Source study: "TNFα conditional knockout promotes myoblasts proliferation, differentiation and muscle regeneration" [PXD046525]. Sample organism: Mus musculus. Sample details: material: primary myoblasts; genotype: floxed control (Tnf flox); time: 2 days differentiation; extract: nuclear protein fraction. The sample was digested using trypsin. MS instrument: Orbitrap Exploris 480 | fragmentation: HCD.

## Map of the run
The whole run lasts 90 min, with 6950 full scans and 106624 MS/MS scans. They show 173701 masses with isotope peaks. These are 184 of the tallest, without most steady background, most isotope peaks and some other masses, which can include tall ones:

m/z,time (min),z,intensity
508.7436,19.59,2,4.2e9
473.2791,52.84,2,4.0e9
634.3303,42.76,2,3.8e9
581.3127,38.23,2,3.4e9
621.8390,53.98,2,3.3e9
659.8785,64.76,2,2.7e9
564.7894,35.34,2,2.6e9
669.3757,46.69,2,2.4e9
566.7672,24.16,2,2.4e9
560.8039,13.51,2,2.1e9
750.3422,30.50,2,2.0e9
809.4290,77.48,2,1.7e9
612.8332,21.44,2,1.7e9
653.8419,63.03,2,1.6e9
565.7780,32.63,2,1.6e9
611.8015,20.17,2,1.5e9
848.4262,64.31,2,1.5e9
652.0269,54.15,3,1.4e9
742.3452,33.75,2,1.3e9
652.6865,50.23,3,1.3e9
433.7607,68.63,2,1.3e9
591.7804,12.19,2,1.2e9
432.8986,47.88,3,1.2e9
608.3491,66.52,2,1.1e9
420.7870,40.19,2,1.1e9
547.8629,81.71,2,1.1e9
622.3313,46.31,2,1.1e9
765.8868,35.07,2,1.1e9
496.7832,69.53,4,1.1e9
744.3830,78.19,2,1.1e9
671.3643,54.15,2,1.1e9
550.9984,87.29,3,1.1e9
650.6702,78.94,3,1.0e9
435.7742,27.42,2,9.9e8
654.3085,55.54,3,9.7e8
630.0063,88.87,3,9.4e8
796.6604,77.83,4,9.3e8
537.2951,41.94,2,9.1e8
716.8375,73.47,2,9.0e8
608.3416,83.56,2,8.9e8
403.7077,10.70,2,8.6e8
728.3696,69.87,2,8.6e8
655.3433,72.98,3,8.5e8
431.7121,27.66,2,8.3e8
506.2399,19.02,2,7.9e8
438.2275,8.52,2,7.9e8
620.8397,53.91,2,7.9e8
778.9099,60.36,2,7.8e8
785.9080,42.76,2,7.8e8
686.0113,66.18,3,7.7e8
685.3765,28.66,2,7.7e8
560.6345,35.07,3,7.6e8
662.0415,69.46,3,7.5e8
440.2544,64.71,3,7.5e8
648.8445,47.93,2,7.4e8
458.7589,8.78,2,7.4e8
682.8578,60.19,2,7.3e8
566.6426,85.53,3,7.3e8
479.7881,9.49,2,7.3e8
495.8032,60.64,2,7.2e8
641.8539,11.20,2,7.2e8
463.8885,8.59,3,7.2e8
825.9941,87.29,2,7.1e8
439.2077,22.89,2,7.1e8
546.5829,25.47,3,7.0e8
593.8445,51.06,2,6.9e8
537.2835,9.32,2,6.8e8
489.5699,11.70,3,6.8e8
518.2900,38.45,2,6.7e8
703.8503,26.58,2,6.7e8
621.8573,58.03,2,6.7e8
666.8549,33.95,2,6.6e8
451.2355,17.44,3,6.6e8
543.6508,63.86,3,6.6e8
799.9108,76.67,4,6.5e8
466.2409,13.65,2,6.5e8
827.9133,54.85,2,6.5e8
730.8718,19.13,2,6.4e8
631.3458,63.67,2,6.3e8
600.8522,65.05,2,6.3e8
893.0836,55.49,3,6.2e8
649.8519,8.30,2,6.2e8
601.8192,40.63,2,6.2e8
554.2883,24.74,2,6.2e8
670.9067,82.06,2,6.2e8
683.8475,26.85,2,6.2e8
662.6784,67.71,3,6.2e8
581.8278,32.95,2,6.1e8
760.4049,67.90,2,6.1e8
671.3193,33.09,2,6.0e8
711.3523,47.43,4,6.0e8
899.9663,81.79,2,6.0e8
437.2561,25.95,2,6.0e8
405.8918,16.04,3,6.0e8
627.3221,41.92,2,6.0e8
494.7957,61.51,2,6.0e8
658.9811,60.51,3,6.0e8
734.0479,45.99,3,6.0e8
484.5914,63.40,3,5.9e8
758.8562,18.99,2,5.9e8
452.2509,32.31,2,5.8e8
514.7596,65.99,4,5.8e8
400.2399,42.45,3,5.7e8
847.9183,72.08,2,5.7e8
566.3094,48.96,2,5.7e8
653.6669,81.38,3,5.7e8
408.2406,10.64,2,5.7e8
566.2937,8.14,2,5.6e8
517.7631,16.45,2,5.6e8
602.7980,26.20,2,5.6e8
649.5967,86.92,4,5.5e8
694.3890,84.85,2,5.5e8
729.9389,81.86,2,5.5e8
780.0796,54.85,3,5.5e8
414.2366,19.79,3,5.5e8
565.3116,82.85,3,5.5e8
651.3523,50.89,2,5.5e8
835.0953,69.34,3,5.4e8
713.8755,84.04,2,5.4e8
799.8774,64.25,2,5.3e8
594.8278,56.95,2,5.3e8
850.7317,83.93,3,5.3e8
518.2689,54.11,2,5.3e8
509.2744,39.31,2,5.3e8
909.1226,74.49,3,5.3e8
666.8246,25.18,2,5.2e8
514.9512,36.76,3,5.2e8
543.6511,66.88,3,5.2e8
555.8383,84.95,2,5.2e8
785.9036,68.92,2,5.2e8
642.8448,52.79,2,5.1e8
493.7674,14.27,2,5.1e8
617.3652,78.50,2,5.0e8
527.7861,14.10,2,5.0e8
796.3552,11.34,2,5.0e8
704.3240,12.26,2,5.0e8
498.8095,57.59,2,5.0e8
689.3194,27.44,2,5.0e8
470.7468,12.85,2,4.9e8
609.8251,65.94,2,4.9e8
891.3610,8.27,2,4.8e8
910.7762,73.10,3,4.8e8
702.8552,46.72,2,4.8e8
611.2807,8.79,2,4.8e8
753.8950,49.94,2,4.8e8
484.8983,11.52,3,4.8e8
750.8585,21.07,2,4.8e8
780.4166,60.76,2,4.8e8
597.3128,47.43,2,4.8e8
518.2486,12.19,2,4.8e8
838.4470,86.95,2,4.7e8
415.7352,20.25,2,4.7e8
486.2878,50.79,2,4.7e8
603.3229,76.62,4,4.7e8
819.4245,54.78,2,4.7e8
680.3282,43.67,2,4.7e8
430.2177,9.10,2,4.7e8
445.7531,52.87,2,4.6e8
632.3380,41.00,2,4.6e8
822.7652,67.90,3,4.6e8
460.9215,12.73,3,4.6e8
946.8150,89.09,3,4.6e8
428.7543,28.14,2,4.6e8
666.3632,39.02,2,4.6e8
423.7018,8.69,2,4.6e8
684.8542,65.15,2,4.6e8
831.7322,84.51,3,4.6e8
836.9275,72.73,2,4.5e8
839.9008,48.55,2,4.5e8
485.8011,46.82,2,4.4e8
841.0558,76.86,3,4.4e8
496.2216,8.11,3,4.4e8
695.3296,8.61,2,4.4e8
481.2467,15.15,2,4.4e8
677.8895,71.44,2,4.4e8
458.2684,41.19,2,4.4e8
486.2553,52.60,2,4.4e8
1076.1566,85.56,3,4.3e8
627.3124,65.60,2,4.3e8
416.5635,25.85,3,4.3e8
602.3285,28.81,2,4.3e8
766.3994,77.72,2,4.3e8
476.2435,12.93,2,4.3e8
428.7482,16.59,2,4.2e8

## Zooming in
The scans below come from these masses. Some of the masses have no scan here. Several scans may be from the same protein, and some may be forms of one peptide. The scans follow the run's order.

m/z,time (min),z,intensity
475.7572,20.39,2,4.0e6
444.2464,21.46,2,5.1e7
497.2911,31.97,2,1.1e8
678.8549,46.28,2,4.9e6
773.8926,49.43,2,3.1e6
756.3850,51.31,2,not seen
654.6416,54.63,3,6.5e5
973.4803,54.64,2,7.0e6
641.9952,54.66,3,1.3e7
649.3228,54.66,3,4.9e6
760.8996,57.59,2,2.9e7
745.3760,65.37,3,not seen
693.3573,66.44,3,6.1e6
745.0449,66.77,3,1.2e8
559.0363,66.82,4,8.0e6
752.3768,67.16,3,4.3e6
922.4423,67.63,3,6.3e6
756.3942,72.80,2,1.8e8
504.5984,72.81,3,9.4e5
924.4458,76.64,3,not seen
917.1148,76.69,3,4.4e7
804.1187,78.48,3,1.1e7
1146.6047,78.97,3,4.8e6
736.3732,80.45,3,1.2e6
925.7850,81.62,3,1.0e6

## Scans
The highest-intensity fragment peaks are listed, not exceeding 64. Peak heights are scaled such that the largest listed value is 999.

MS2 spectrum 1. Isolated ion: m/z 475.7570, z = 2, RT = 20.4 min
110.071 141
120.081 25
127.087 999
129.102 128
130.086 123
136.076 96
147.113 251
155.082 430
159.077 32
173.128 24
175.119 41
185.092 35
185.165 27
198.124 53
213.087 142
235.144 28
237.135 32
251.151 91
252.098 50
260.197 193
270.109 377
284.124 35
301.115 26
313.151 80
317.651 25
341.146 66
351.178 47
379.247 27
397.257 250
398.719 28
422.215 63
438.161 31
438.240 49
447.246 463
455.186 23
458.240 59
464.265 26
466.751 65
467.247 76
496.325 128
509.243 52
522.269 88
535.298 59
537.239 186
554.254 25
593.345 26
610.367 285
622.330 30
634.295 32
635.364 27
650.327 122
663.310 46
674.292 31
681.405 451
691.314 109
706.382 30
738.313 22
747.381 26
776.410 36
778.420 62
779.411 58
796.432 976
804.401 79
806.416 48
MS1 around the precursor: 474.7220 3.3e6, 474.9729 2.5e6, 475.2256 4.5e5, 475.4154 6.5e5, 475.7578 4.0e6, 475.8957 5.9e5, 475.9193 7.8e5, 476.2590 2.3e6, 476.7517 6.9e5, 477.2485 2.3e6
Proposed peptide: GPDANVHLK, 99%
Annotation: immonium H 110.071, a2 127.087, y1-18 129.102, y1-17 130.086, y1 147.113, b2 155.082, internal-PD-28 185.092, internal-PD 213.087, internal-VH 237.135, internal-HL 251.151, b3-18 252.098, y2 260.197, b3 270.109, internal-PDA 284.124, internal-DAN 301.115, a4 313.151, b4 341.146, internal-NVH 351.178, y3-18 379.247, y3 397.257, y7^2 398.719, internal-ANVH 422.215, b5-17 438.161, y8-18^2 438.240, y8^2 447.246, b5 455.186, internal-NVHL 464.265, prec-18^2 466.751, prec-17^2 467.247, y4 496.325, b6 554.254, y5-17 593.345, y5 610.367, internal-PDANVH 634.295, b7-17 674.292, y6 681.405, b7 691.314, a8 776.410, y7-18 778.420, y7-17 779.411, y7 796.432, b8 804.401

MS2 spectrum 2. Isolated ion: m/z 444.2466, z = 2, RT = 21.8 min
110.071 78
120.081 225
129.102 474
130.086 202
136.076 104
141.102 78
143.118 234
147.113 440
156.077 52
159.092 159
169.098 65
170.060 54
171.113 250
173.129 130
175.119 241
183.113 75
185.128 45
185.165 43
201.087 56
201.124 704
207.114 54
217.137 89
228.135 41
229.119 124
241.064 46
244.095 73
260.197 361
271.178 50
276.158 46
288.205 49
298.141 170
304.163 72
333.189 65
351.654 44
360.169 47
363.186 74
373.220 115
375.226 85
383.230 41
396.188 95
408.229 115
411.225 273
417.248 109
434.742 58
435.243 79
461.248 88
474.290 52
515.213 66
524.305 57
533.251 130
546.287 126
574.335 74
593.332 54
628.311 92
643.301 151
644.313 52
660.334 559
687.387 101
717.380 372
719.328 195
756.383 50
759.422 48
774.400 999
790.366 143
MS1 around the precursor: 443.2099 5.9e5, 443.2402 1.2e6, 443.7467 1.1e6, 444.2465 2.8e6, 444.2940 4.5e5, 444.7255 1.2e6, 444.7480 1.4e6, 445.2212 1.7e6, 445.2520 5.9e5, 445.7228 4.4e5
Proposed peptide: LGGGEVDLK, 99%
Annotation: y1-18 129.102, y1-17 130.086, a2 143.118, y1 147.113, b2 171.113, b3 228.135, internal-GGE 244.095, y2 260.197, y3 375.226, b5-18 396.188, prec-18^2 435.243, y4 474.290, y7 717.380, y8-18 756.383, y8 774.400

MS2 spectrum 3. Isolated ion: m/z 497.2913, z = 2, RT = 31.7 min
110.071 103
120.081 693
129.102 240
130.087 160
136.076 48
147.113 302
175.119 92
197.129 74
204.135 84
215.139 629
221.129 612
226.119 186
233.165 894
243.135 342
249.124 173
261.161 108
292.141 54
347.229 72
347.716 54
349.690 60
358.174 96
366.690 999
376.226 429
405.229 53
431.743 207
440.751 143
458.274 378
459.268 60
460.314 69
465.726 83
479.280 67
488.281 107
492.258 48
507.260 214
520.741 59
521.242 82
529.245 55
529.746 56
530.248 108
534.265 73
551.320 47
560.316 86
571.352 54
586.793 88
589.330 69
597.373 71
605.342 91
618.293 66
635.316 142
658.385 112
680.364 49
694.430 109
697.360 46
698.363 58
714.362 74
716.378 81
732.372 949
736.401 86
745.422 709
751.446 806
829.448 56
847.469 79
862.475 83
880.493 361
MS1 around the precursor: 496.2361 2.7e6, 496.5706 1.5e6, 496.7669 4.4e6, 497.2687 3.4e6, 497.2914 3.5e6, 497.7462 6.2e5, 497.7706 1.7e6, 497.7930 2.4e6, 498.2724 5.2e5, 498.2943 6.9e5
Proposed peptide: LEGPHLSLK, 99%
Annotation: immonium H 110.071, y1-18 129.102, y1-17 130.087, y1 147.113, a2 215.139, b2 243.135, internal-GPH 292.141, y3 347.229, y6^2 347.716, y7^2 376.226, y8-18^2 431.743, y8^2 440.751, y4 460.314, prec-18^2 488.281, b5 534.265, y5 597.373, y6 694.430, b7-18 716.378, y7 751.446, b8 847.469, y8-18 862.475, y8 880.493

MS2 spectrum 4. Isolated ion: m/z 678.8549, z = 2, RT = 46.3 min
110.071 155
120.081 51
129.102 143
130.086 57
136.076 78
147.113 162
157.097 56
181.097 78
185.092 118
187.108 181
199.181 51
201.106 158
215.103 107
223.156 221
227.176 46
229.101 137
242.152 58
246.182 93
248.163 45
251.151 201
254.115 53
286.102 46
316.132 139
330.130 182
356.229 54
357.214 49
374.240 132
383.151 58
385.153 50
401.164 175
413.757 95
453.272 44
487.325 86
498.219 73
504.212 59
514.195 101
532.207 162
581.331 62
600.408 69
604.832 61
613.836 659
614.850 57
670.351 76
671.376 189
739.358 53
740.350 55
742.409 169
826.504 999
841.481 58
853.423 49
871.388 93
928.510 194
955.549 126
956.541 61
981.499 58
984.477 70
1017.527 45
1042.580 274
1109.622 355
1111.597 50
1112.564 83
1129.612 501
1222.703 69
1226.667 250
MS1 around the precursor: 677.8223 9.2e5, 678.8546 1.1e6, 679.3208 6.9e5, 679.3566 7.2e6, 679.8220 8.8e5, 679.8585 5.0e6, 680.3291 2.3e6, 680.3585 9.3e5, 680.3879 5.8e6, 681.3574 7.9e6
Proposed peptide: DVDVSVAGPDAALK, 99%
Annotation: y1-18 129.102, y1-17 130.086, y1 147.113, a2 187.108, b2 215.103, b3 330.130, b5-18 498.219, prec-17^2 670.351, y7 671.376, y8 742.409, y9 841.481, y10 928.510

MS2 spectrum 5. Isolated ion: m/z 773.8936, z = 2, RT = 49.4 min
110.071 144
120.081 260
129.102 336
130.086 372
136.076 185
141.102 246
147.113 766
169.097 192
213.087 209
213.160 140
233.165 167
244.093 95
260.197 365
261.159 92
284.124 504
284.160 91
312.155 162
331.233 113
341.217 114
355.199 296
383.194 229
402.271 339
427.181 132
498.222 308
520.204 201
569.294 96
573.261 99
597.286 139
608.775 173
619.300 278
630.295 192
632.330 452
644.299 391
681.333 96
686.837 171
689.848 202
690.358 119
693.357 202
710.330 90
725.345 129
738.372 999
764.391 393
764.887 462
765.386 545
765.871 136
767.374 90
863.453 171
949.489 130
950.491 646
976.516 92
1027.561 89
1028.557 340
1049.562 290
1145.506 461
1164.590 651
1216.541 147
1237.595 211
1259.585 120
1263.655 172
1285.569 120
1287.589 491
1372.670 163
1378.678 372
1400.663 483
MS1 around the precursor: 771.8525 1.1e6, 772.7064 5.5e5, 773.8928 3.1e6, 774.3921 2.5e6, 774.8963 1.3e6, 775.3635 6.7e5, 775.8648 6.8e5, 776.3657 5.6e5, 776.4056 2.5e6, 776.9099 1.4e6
Proposed peptide: APDVDVSVAGPDAALK + a sodium ion in place of a proton (+21.982 Da) (site open), 90%
Annotation: y1-18 129.102, y1-17 130.086, a2 141.102, y1 147.113, b2 169.097, internal-PD 213.087, y2 260.197, b3 284.124, internal-PDV 312.155, y3 331.233, a4 355.199, b4 383.194, y4 402.271, internal-PDVD 427.181, b5 498.222, a6 569.294, b6 597.286, y6-17 619.300, y13^2 632.330, y14-17^2 681.333, y14^2 689.848, y7 693.357, y15^2 738.372, y8 764.391, prec-18^2 764.887, prec-17^2 765.386, y9 863.453, y10 950.491, y11 1049.562, b12 1145.506, y12 1164.590, b13 1216.541, a14 1259.585, y13 1263.655, b14 1287.589, a15 1372.670, y14 1378.678, b15 1400.663

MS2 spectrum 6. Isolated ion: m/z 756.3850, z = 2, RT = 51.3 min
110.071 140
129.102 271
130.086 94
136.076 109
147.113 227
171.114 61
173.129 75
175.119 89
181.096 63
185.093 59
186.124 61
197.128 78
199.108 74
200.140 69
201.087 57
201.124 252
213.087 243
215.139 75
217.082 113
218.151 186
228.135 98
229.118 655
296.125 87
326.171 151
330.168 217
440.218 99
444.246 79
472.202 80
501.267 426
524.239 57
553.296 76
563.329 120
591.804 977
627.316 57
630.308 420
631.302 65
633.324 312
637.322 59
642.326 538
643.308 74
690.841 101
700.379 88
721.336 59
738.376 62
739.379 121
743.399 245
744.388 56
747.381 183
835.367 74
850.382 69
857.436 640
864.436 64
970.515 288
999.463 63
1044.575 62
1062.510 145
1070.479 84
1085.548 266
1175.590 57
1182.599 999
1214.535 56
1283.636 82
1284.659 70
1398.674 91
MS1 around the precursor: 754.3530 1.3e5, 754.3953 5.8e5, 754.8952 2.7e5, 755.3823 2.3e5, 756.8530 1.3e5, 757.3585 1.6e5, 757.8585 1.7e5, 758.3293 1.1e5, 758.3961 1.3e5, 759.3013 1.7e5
Proposed peptide: LDTPDINIEGPEAK, 99%
Annotation: y1-18 129.102, y1-17 130.086, y1 147.113, internal-TP-28 171.114, internal-TP-18 181.096, internal-PD-28 185.093, internal-TP 199.108, y2-18 200.140, internal-EA 201.087, a2 201.124, internal-PD 213.087, internal-DT 217.082, y2 218.151, internal-IN 228.135, b2 229.118, internal-PDI 326.171, b3 330.168, y4 444.246, y5 501.267, b5-18 524.239, internal-PDINI 553.296, y11^2 591.804, y6 630.308, y12-18^2 633.324, b6-18 637.322, y12^2 642.326, y13-18^2 690.841, y7 743.399, prec-18^2 747.381, y8 857.436, y9 970.515, y10 1085.548, y11 1182.599, y12 1283.636, y13 1398.674

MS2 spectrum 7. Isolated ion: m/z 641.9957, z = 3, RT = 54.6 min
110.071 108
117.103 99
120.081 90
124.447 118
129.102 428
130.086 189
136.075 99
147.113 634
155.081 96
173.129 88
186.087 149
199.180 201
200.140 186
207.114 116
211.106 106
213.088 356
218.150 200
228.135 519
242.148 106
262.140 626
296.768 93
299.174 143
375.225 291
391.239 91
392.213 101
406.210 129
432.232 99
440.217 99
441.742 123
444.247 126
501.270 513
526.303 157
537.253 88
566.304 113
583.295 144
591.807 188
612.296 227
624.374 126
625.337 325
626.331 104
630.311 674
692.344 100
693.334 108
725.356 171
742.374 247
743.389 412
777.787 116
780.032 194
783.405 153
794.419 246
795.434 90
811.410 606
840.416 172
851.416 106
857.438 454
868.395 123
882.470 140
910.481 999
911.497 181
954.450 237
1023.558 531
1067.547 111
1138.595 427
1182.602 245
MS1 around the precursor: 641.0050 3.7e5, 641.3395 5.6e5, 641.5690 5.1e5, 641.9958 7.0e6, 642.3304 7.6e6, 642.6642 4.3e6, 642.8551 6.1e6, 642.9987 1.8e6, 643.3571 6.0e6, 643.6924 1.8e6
Relative to scan 6, the neutral mass is about 412.21 Da heavier. The peaks in common include scan 6's y2, y4, y5, y6, y7, y8, y11 and y11^2. Moved by the same mass: scan 6's b3 to 742.374 (b7 here).
Proposed peptide: VQANLDTPDINIEGPEAK, 99%
Annotation: y1-18 129.102, y1-17 130.086, y1 147.113, internal-GP 155.081, internal-AN 186.087, a2 200.140, b2-17 211.106, internal-PD 213.088, y2 218.150, b2 228.135, b3 299.174, internal-PDIN 440.217, y4 444.247, y5 501.270, b5 526.303, y11-17^2 583.295, y11^2 591.807, y6-18 612.296, y6 630.311, b7-17 725.356, b7 742.374, y7 743.389, y8-17 840.416, y8 857.438, b9 954.450, b10 1067.547, y11 1182.602

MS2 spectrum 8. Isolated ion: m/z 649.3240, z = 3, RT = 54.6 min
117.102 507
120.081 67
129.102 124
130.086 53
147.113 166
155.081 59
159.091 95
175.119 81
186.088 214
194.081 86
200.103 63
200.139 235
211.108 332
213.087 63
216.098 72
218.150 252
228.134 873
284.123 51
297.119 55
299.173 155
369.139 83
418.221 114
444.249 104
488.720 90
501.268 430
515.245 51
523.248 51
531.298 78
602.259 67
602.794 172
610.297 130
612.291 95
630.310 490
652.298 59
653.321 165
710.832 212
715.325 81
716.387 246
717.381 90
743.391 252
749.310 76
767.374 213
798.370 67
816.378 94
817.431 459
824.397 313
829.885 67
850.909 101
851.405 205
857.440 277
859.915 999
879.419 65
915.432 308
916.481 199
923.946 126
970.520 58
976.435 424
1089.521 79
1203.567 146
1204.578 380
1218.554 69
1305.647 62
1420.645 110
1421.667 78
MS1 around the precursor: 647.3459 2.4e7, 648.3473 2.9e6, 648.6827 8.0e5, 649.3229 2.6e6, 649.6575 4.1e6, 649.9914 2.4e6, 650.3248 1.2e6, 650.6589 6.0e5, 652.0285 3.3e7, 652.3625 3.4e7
Relative to scan 7, the neutral mass is about 21.98 Da heavier. Recurring here: scan 7's b3, y1, y2, y4, y5, y6, y7 and y8. Shifted by that mass, divided by the ion's charge: scan 7's b9 to 976.435, b10 to 1089.521, y11 to 1204.578, y11^2 to 602.794.
Proposed peptide: VQANLDTPDINIEGPEAK + a sodium ion in place of a proton (+21.982 Da) (site open), 90%
Annotation: y1-18 129.102, y1-17 130.086, y1 147.113, internal-GP 155.081, internal-AN 186.088, internal-QA 200.103, a2 200.139, b2-17 211.108, y2 218.150, b2 228.134, internal-EGP 284.123, b3 299.173, y4 444.249, y5 501.268, y11^2 602.794, y6-18 612.291, y6 630.310, y12^2 653.321, y13^2 710.832, y7 743.391, y14^2 767.374, y15^2 824.397, y16-18^2 850.909, y16-17^2 851.405, y8 857.440, y16^2 859.915, y17-17^2 915.432, y17^2 923.946, y9 970.520, b9 976.435, b10 1089.521, b11 1203.567, y11 1204.578, y12 1305.647, y13 1420.645

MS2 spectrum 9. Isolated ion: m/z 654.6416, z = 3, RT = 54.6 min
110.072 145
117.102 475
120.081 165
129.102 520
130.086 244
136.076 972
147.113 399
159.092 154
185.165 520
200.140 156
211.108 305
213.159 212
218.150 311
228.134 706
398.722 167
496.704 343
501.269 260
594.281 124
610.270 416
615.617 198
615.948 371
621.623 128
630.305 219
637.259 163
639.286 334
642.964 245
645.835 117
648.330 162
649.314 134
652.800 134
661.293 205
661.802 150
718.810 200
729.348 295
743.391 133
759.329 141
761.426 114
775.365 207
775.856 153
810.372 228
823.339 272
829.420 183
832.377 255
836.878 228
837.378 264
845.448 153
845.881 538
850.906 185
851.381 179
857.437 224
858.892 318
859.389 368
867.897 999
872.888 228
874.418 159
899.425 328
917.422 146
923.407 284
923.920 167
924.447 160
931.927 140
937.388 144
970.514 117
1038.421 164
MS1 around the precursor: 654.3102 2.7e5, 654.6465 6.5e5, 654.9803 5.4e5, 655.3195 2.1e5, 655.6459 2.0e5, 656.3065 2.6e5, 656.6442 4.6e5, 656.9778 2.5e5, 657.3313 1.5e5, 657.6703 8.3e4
Compared with scan 7, this peptide measures about 37.94 Da heavier. Recurring here: that scan's b2, y1, y2, y5, y6, y7 and y8.
Proposed peptide: VQANLDTPDINIEGPEAK with a calcium ion in place of two protons (+37.947 Da) (unlocalised), 90%
Annotation: y1-18 129.102, y1-17 130.086, y1 147.113, a2 200.140, b2-17 211.108, y2 218.150, b2 228.134, y5 501.269, y17^3 621.623, y6 630.305, y12^2 661.293, y13^2 718.810, y7 743.391, y14^2 775.365, y15^2 832.377, y8 857.437, y16-18^2 858.892, y16-17^2 859.389, y16^2 867.897, y17-17^2 923.407, y17^2 931.927, y9 970.514

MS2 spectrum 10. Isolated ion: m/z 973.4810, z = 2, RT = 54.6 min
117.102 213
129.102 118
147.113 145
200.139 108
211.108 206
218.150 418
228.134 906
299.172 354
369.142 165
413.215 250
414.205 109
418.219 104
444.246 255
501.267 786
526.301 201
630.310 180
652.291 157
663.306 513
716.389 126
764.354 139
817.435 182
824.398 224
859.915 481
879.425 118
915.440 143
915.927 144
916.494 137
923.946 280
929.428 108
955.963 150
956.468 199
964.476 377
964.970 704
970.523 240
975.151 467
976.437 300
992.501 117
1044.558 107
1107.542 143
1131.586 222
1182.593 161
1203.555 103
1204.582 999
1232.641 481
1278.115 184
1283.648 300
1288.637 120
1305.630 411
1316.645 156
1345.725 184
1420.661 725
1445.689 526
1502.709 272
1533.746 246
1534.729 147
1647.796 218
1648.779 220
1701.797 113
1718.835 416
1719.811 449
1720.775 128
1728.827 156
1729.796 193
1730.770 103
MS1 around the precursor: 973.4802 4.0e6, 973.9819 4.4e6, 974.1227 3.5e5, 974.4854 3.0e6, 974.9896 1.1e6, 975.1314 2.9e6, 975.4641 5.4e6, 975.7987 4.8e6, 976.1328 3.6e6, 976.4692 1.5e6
The same neutral mass and time as scan 8, whose y6, y9, y11, y12, y13, y15^2, y16^2 and y17^2 are here too. So it is probably the same peptide, though this scan can't settle it alone.
Proposed peptide: none found

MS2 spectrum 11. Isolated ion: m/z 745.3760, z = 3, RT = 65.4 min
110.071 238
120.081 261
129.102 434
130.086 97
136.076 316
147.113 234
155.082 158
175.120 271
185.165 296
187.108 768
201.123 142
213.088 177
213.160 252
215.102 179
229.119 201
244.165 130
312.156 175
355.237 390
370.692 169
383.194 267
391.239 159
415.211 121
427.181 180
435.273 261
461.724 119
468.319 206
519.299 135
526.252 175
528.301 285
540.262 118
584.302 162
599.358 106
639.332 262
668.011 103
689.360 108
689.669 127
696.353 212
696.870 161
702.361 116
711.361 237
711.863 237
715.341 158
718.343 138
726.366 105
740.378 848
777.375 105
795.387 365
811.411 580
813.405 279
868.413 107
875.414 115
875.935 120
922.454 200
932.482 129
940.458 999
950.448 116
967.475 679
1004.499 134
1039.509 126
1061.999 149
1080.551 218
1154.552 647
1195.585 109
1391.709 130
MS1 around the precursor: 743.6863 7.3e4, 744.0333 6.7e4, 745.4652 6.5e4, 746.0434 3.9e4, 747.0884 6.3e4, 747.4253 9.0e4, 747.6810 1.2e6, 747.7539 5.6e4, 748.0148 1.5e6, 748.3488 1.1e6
Proposed peptide: VPDVDISSPGIN(+0.98)VEAPDIHMK, 95%
Annotation: immonium H 110.071, y1-18 129.102, y1-17 130.086, y1 147.113, internal-PG 155.082, internal-DV-28 187.108, internal-IS 201.123, internal-PD 213.088, internal-DV 215.102, internal-DI 229.119, b3 312.156, y6^2 370.692, internal-PGIN(+0.98) 383.194, y3 415.211, internal-PDVD 427.181, y8-18^2 461.724, b5 526.252, y4 528.301, b6 639.332, y13-18^2 702.361, y13^2 711.361, y13^2 isotope 711.863, b7 726.366, y6 740.378, b8-18 795.387, y7 811.411, b8 813.405, y8-18 922.454, y8 940.458, b10 967.475, b11 1080.551, y10 1154.552, b12 1195.585

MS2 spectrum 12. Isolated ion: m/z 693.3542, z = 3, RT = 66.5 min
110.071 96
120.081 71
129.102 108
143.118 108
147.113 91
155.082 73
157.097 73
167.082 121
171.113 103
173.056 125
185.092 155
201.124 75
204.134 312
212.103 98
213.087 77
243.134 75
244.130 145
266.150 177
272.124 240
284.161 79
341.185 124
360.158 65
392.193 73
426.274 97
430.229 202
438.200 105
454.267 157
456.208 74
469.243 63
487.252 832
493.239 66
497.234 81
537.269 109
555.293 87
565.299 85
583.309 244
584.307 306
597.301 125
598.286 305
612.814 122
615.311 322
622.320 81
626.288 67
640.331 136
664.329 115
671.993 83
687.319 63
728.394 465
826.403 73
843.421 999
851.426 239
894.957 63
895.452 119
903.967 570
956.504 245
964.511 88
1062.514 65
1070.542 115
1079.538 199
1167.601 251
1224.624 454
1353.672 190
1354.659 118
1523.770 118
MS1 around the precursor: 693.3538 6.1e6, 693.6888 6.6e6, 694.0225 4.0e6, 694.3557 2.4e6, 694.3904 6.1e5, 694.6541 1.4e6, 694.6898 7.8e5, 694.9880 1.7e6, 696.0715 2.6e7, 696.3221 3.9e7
Proposed peptide: GDVPSVGLEGPNIDLQGPEGK, 99%
Annotation: y1-18 129.102, internal-GL-28 143.118, y1 147.113, internal-GP 155.082, internal-VG 157.097, internal-PS-18 167.082, internal-GL 171.113, b2 173.056, internal-PS 185.092, y2 204.134, internal-PN 212.103, internal-LE 243.134, y5^2 244.130, internal-VPS-18 266.150, b3 272.124, internal-VPS 284.161, internal-PSVG 341.185, y4 430.229, b5-18 438.200, internal-PSVGL 454.267, b5 456.208, y5-18 469.243, y5 487.252, b6-18 537.269, internal-PSVGLE 583.309, y11^2 584.307, y6-18 597.301, y6-17 598.286, y12^2 612.814, y6 615.311, y7 728.394, y8 843.421, y18-18^2 894.957, y18-17^2 895.452, y18^2 903.967, y9 956.504, y10 1070.542, y11 1167.601, y12 1224.624, y13 1353.672, y15 1523.770

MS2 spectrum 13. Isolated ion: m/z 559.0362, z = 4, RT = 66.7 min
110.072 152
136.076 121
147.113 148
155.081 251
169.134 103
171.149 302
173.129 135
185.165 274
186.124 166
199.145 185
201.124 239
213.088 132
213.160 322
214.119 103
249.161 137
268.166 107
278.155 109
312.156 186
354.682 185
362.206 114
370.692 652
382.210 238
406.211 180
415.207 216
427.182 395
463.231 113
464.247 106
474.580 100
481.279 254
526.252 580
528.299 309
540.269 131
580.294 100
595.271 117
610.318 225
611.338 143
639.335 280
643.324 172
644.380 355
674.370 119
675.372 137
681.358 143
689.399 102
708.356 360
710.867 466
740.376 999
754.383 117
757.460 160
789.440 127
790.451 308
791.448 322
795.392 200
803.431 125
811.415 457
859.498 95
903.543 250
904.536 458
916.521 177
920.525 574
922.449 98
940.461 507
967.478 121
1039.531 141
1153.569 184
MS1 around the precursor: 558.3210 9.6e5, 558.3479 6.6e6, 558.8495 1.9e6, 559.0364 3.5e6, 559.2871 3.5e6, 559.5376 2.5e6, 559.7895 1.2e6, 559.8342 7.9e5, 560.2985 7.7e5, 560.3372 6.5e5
Against scan 11, this peptide measures about 0.99 Da lighter. Recurring here: scan 11's b6, b10, y1, y4, y6, y6^2, y7 and y8. Moved by the same mass, divided by the ion's charge: scan 11's y10 to 1153.569, y13^2 to 710.867.
Proposed peptide: VPDVDISSPGINVEAPDIHMK, 99%
Annotation: immonium H 110.072, y1 147.113, internal-PG 155.081, a2 169.134, internal-IS-28 173.129, internal-NV-28 186.124, internal-IS 201.124, internal-PD 213.088, internal-NV 214.119, internal-PGI 268.166, y2 278.155, b3 312.156, y6^2 370.692, internal-PGIN 382.210, y7^2 406.211, internal-PDVD 427.182, internal-PDIH 463.231, internal-PGINV 481.279, b5 526.252, y4 528.299, internal-PDVDI 540.269, internal-PGINVE 610.318, a6 611.338, b6 639.335, y5 643.324, b7-18 708.356, y13^2 710.867, y6 740.376, y14^2 754.383, b8-18 795.392, y7 811.415, y8-18 922.449, y8 940.461, b10 967.478, y9 1039.531, y10 1153.569
Probable second peptide in the scan: VVYIFGPPVK, 2+, precursor 559.84. Ions: b2 199.145, b3 362.206, y6 644.380, y7 757.460, y8 920.525

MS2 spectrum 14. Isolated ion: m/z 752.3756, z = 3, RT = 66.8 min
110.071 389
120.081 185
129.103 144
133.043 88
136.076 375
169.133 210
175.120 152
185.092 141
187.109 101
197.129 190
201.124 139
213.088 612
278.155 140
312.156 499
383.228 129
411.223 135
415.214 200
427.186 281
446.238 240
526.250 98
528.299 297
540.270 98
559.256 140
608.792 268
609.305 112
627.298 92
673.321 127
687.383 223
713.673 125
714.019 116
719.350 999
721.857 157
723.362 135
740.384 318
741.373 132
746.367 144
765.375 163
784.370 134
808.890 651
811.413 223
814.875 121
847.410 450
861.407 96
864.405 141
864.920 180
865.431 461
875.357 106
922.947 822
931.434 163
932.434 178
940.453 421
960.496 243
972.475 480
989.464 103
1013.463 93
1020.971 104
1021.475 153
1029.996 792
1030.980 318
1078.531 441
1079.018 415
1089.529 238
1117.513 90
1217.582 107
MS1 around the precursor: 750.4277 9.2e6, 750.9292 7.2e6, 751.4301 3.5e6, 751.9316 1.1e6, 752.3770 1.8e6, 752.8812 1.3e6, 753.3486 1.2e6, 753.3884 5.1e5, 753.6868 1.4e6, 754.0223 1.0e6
Proposed peptide: none found

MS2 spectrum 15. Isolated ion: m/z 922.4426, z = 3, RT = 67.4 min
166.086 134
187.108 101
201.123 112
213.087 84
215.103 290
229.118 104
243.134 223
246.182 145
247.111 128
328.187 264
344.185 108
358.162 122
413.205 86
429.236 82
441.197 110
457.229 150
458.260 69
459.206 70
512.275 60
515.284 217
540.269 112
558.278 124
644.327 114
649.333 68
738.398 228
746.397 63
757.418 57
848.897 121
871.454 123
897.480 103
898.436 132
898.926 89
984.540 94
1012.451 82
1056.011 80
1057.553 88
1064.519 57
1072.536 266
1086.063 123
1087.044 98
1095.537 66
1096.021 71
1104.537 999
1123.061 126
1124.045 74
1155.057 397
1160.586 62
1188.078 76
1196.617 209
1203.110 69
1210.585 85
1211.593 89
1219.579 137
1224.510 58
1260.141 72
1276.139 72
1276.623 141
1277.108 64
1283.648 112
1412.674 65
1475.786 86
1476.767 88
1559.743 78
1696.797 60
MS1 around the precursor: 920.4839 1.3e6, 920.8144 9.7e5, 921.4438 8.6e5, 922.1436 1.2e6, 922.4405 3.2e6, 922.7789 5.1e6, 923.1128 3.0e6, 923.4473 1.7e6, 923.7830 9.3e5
Proposed peptide: VDLETPSLDVHM(+15.99)ESPDINIEGPDVK, 99%
Annotation: a2 187.108, internal-SL 201.123, internal-PD 213.087, b2 215.103, internal-DL 229.118, internal-LE 243.134, y2 246.182, b3 328.187, y3-17 344.185, internal-DLE 358.162, internal-PSLD 413.205, a4 429.236, b4 457.229, y4 458.260, internal-DLET 459.206, internal-PSLDV 512.275, y5 515.284, b5-18 540.269, b5 558.278, y6 644.327, internal-PSLDVH 649.333, y7 757.418, y15^2 848.897, y8 871.454, y16^2 898.436, y9 984.540, y19^2 1056.011, y20-64^2 1072.536, y20-18^2 1095.537, y20-17^2 1096.021, y20^2 1104.537, y21-64^2 1123.061, y21^2 1155.057, y11 1196.617, y22-18^2 1210.585, y22^2 1219.579, y12 1283.648, y14 1559.743, y15 1696.797

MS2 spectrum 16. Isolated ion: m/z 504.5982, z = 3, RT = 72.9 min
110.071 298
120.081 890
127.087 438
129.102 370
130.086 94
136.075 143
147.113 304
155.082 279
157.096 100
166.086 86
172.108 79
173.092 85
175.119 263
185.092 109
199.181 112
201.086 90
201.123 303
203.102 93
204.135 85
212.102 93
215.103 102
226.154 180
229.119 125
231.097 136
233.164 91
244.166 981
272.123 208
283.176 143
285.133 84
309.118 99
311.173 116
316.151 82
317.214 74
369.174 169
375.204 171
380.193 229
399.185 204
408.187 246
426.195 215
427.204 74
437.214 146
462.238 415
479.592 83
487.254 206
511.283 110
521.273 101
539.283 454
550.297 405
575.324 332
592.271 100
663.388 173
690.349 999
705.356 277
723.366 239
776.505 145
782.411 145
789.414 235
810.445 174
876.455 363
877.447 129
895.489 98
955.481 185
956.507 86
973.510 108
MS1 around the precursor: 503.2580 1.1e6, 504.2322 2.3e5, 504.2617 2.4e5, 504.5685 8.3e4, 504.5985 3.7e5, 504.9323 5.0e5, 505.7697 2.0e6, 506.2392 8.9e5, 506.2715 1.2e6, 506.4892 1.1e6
Proposed peptide: GPGVDLPSVDLSMPK, 99%
Annotation: a2 127.087, y1-18 129.102, y1-17 130.086, y1 147.113, b2 155.082, internal-GV 157.096, internal-PS 185.092, internal-LS 201.123, b3 212.102, internal-VD 215.103, y2-18 226.154, internal-DL 229.119, y2 244.166, internal-GVD 272.123, a4 283.176, b4 311.173, internal-DLS 316.151, internal-PGVD 369.174, y3 375.204, internal-PSVD 399.185, b5-18 408.187, b5 426.195, y4 462.238, y9^2 487.254, b6-18 521.273, b6 539.283, y5 575.324, y6 690.349, b8-18 705.356, b8 723.366, y7 789.414, y8 876.455, y9-18 955.481, y9 973.510

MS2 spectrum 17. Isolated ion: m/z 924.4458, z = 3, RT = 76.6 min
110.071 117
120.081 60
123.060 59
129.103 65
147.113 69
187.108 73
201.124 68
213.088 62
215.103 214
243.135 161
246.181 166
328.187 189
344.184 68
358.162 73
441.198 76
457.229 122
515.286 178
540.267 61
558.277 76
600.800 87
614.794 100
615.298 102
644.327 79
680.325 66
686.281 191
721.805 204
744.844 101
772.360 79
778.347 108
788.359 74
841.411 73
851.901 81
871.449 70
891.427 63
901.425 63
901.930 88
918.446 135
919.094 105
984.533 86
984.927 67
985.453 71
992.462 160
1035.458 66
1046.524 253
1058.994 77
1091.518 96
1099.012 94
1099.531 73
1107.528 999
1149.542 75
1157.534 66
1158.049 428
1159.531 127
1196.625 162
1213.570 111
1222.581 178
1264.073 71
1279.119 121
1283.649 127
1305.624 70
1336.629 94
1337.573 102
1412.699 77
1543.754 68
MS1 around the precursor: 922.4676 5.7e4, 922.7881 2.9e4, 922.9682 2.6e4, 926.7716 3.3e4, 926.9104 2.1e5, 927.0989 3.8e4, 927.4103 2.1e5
Against scan 15, this peptide measures about 6.01 Da heavier. Shared peaks include scan 15's b5, y2, y5, y6, y8, y9, y11 and y12. Moved by the same mass, divided by the ion's charge: that scan's y19^2 to 1058.994, y20^2 to 1107.528, y21^2 to 1158.049, y22^2 to 1222.581.
Proposed peptide: VDLETPSLDVHMESPDINIEGPDVK, carrying a sodium ion in place of a proton (+21.982 Da) at an undetermined site, 90%
Annotation: immonium H 110.071, y1-18 129.103, y1 147.113, a2 187.108, internal-SL 201.124, internal-PD 213.088, b2 215.103, internal-LE 243.135, y2 246.181, b3 328.187, y3-17 344.184, internal-DLE 358.162, b4 457.229, y5 515.286, b5-18 540.267, b5 558.277, b11^2 614.794, b11^2 isotope 615.298, y6 644.327, b12^2 680.325, b13^2 744.844, y14^2 772.360, b14^2 788.359, y8 871.449, prec-18^3 918.446, y9 984.533, b9 992.462, y19^2 1058.994, b10 1091.518, y20-17^2 1099.012, y20^2 1107.528, y21-17^2 1149.542, b21^2 1157.534, y21^2 1158.049, y11 1196.625, y22-18^2 1213.570, y22^2 1222.581, y23^2 1279.119, y12 1283.649, y24^2 1336.629, y13 1412.699, y14 1543.754

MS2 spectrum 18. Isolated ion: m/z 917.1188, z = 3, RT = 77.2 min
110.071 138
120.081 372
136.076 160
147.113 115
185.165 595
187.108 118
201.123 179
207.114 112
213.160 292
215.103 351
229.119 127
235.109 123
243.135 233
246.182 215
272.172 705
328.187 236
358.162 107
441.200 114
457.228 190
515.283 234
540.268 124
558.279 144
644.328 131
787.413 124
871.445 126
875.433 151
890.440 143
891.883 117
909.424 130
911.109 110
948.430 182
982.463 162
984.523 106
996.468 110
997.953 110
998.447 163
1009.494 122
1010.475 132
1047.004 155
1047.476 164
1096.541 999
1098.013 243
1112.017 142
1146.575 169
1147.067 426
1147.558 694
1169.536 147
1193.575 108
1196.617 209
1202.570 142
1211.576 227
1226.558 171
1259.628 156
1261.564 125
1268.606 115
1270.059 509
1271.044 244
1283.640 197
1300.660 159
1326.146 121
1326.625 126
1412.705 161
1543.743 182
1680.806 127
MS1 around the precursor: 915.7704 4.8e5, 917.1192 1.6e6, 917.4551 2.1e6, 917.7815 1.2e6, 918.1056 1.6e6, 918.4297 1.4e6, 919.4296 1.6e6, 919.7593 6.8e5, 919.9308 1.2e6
Relative to scan 15, the neutral mass is about 15.97 Da lighter. The peaks in common include scan 15's b5, y2, y5, y6, y8, y9, y11 and y12. Shifted by that mass, divided by the ion's charge: that scan's y14 to 1543.743, y15 to 1680.806, y16^2 to 890.440, y20^2 to 1096.541, y21^2 to 1147.067.
Proposed peptide: VDLETPSLDVHMESPDINIEGPDVK, 99%
Annotation: immonium H 110.071, y1 147.113, a2 187.108, b2 215.103, y2 246.182, b3 328.187, internal-DLE 358.162, b4 457.228, y5 515.283, b5-18 540.268, b5 558.279, y6 644.328, y8 871.445, y16^2 890.440, prec-18^3 911.109, y9 984.523, y20^2 1096.541, y21^2 1147.067, y21^2 isotope 1147.558, y11 1196.617, y22-18^2 1202.570, y22^2 1211.576, y23-17^2 1259.628, y12 1283.640, y13 1412.705, y14 1543.743, y15 1680.806

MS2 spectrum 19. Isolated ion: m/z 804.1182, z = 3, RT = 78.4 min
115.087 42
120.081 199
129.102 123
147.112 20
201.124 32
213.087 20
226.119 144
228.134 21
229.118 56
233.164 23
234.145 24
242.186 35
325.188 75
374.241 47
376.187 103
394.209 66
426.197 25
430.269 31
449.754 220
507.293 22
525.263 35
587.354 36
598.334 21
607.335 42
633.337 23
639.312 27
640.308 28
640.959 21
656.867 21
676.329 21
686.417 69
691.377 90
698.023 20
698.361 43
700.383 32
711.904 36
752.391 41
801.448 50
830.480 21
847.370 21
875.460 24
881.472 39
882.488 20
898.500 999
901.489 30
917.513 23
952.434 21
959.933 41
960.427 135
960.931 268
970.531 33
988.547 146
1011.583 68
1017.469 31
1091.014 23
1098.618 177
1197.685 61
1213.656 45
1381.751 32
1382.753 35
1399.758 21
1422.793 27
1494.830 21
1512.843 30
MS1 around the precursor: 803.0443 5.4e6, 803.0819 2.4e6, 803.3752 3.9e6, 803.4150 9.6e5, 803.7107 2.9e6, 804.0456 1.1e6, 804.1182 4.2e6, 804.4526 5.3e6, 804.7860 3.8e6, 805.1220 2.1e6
Proposed peptide: IKAPSFSVSAPQVSIPDVNVNLK, 99%
Annotation: immonium F 120.081, y1-18 129.102, y1 147.112, internal-SI 201.124, internal-PD 213.087, internal-PQ 226.119, internal-QV 228.134, b2 242.186, internal-PQV 325.188, y3 374.241, internal-PDVN 426.197, y8^2 449.754, internal-PDVNV 525.263, y5 587.354, b12-18^2 598.334, b12^2 607.335, internal-PDVNVN 639.312, b13^2 656.867, y6 686.417, b14-18^2 691.377, b14^2 700.383, y13^2 711.904, y7 801.448, b8 830.480, y8-17 881.472, y8 898.500, b9 917.513, b10-18 970.531, b10 988.547, y9 1011.583, y10 1098.618, y11 1197.685, b12 1213.656, b14-18 1381.751, b14-18 isotope 1382.753, b14 1399.758, y13 1422.793, b15-18 1494.830, b15 1512.843

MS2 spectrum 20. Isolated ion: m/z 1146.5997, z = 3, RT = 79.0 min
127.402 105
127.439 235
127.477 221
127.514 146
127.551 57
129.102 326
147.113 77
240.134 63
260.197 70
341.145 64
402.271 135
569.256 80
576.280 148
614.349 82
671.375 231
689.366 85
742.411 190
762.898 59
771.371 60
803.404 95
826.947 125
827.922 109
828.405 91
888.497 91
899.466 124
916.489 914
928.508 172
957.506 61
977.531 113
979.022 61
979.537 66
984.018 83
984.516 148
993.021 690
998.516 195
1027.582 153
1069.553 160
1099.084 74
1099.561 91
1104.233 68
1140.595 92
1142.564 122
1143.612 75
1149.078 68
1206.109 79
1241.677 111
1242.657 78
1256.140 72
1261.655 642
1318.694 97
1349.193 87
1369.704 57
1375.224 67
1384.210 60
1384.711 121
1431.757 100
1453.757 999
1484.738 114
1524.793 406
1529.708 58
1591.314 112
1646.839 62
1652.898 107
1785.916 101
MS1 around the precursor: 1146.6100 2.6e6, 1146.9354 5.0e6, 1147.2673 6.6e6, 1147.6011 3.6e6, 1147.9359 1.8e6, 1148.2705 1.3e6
Relative to scan 4, the neutral mass is about 2081.08 Da heavier. Recurring here: scan 4's y1, y7, y8 and y10.
Proposed peptide: KQGFDLNIPGGEIDTSLKAPDVDVSVAGPDAALK, 99%
Annotation: y1-18 129.102, y1 147.113, b2-17 240.134, y2 260.197, internal-PGGE 341.145, y4 402.271, internal-PGGEID 569.256, b5 576.280, y6 614.349, y7 671.375, b6 689.366, y8 742.411, y16^2 762.898, b7 803.404, y17^2 826.947, b16-17^2 828.405, a8 888.497, b8-17 899.466, b8 916.489, y10 928.508, b18^2 957.506, y20^2 977.531, b19-18^2 984.018, b19-17^2 984.516, b19^2 993.021, y11 1027.582, prec-18^3 1140.595, b23^2 1206.109, y13 1241.677, y26^2 1261.655, b13 1369.704, y28^2 1375.224, b27^2 1384.210, b27^2 isotope 1384.711, y29^2 1431.757, y15 1453.757, b14 1484.738, y16 1524.793, y32^2 1591.314, y33-17^2 1646.839, y17 1652.898, b17 1785.916

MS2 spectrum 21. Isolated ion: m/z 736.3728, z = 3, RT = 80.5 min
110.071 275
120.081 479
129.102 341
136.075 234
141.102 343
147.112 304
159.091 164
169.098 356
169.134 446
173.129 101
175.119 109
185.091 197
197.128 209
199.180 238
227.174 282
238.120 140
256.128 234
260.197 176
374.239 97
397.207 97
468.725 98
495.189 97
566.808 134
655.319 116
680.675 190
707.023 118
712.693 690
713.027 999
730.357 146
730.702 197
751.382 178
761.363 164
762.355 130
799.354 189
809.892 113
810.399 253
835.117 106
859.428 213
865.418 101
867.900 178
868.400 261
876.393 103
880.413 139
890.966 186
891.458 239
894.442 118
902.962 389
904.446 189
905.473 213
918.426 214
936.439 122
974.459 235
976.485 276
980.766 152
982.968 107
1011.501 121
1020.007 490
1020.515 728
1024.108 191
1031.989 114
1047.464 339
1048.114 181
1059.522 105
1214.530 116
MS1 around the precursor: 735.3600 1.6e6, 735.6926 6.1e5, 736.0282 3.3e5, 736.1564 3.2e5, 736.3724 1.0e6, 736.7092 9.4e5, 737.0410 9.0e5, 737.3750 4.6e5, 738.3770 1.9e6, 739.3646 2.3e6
Proposed peptide: APSFSVSAPQVSIPDVNVNLK plus a calcium ion in place of two protons (+37.947 Da), site not determined, 40%
Annotation: immonium F 120.081, y1-18 129.102, a2 141.102, y1 147.112, b2 169.098, b3-18 238.120, b3 256.128, y2 260.197, y3 374.239, y8^2 468.725, y20^3 712.693, y20^3 isotope 713.027, prec-18^3 730.357, prec-17^3 730.702, y16^2 859.428, y17-17^2 894.442, y17^2 902.962, y8-18 918.426, y8 936.439, y18^2 976.485, y19-17^2 1011.501, y19^2 1020.007, y19^2 isotope 1020.515, y20-18^2 1059.522

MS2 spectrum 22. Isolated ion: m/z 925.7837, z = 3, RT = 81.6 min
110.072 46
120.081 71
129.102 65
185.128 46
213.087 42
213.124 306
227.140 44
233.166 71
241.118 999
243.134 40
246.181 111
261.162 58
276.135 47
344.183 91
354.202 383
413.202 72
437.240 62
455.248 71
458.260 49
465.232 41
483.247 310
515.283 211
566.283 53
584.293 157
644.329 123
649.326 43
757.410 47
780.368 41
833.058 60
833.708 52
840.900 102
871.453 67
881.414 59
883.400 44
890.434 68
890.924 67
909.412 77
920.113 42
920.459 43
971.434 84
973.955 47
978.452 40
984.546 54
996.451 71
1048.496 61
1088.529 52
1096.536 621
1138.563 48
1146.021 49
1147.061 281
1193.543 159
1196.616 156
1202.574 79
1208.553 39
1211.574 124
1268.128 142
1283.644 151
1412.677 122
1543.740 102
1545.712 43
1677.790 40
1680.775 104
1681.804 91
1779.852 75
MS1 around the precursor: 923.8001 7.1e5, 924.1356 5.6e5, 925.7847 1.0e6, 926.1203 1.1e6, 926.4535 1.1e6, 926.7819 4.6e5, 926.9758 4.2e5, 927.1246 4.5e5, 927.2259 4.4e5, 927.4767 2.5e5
Against scan 18, this peptide measures about 25.99 Da heavier. Shared peaks include scan 18's y12, y13, y14, y15, y16^2, y20^2, y21^2 and y22^2.
Proposed peptide: (+26.02)-VDLETPSLDVHMESPDINIEGPDVK, 85%
Annotation: immonium H 110.072, y1-18 129.102, internal-PD 213.087, a2 213.124, b2 241.118, internal-LE 243.134, y2 246.181, y3-17 344.183, b3 354.202, internal-PSLD 413.202, a4 455.248, y4 458.260, b4-18 465.232, b4 483.247, y5 515.283, b5-18 566.283, b5 584.293, y6 644.329, internal-PSLDVH 649.326, y7 757.410, y15^2 840.900, y8 871.453, y16-18^2 881.414, y16^2 890.434, prec-17^3 920.113, y9 984.546, y20^2 1096.536, y21^2 1147.061, y11 1196.616, y22-18^2 1202.574, y22^2 1211.574, y23^2 1268.128, y12 1283.644, y13 1412.677, y14 1543.740, y15 1680.775, y16 1779.852

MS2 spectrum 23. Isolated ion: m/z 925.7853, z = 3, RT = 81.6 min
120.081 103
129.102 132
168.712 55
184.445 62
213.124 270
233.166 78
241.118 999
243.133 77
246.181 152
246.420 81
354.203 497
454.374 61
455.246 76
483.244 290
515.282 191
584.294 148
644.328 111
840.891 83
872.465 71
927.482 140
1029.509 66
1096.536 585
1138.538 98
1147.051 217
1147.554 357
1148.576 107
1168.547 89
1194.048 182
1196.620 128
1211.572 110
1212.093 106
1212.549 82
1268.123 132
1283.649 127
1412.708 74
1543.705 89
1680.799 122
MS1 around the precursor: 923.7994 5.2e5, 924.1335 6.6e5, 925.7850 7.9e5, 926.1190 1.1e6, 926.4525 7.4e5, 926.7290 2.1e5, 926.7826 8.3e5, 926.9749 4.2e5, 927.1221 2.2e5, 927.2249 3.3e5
Same precursor as scan 22 and at about the same time. The peaks in common include that scan's y12, y13, y15, y15^2, y20^2, y21^2, y22^2 and y23^2.
Proposed peptide: (+26.02)-VDLETPSLDVHMESPDINIEGPDVK, 85%
Annotation: y1-18 129.102, a2 213.124, b2 241.118, internal-LE 243.133, y2 246.181, b3 354.203, b4 483.244, y5 515.282, b5 584.294, y6 644.328, y15^2 840.891, y20^2 1096.536, y21-17^2 1138.538, y21^2 1147.051, y21^2 isotope 1147.554, y11 1196.620, y22^2 1211.572, y23^2 1268.123, y12 1283.649, y13 1412.708, y14 1543.705, y15 1680.799

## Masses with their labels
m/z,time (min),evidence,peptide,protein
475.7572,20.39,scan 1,GPDANVHLK,Ahnak
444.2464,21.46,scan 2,LGGGEVDLK,Ahnak
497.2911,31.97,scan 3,LEGPHLSLK,Ahnak
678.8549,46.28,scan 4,DVDVSVAGPDAALK,Ahnak
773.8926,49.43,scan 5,APDVDVSVAGPDAALK + a sodium ion in place of a proton (+21.982 Da) (site open),Ahnak
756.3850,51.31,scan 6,LDTPDINIEGPEAK,Ahnak
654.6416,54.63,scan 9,VQANLDTPDINIEGPEAK with a calcium ion in place of two protons (+37.947 Da) (unlocalised),Ahnak
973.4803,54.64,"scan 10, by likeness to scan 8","VQANLDTPDINIEGPEAK, carrying a sodium ion in place of a proton (+21.982 Da) at an undetermined site",Ahnak
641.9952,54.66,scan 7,VQANLDTPDINIEGPEAK,Ahnak
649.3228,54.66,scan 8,VQANLDTPDINIEGPEAK + a sodium ion in place of a proton (+21.982 Da) (site open),Ahnak
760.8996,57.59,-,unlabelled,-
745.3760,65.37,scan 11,VPDVDISSPGIN(+0.98)VEAPDIHMK,Ahnak
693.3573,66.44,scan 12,GDVPSVGLEGPNIDLQGPEGK,Ahnak
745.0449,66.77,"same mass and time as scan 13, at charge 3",VPDVDISSPGINVEAPDIHMK,Ahnak
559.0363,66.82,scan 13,VPDVDISSPGINVEAPDIHMK,Ahnak
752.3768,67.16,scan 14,unlabelled,-
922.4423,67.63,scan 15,VDLETPSLDVHM(+15.99)ESPDINIEGPDVK,Ahnak
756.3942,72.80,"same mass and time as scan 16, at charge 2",GPGVDLPSVDLSMPK,Ahnak
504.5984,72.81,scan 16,GPGVDLPSVDLSMPK,Ahnak
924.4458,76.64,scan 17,"VDLETPSLDVHMESPDINIEGPDVK plus a sodium ion in place of a proton (+21.982 Da), site not determined",Ahnak
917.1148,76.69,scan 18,VDLETPSLDVHMESPDINIEGPDVK,Ahnak
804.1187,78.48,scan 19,IKAPSFSVSAPQVSIPDVNVNLK,Ahnak
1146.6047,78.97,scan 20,KQGFDLNIPGGEIDTSLKAPDVDVSVAGPDAALK,Ahnak
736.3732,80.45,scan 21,"APSFSVSAPQVSIPDVNVNLK, carrying a calcium ion in place of two protons (+37.947 Da) at an undetermined site (only a guess)","Ahnak, if the peptide is right"
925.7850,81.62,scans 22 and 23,(+26.02)-VDLETPSLDVHMESPDINIEGPDVK,Ahnak

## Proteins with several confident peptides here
- Scans 1, 2, 3, 4, 5, 6, 7, 8, 9, 11, 12, 13, 15, 16, 17, 18, 19, 20, 22 and 23: 13 peptides of AHNAK nucleoprotein (Ahnak, E9Q616). These scans cover residues 4696-4704, 4715-4723, 4727-4751, 4819-4852, 4899-4919, 4944-4984, 4990-5010 and 5053-5076 of its 5656 residues. Scan 21 may belong here too.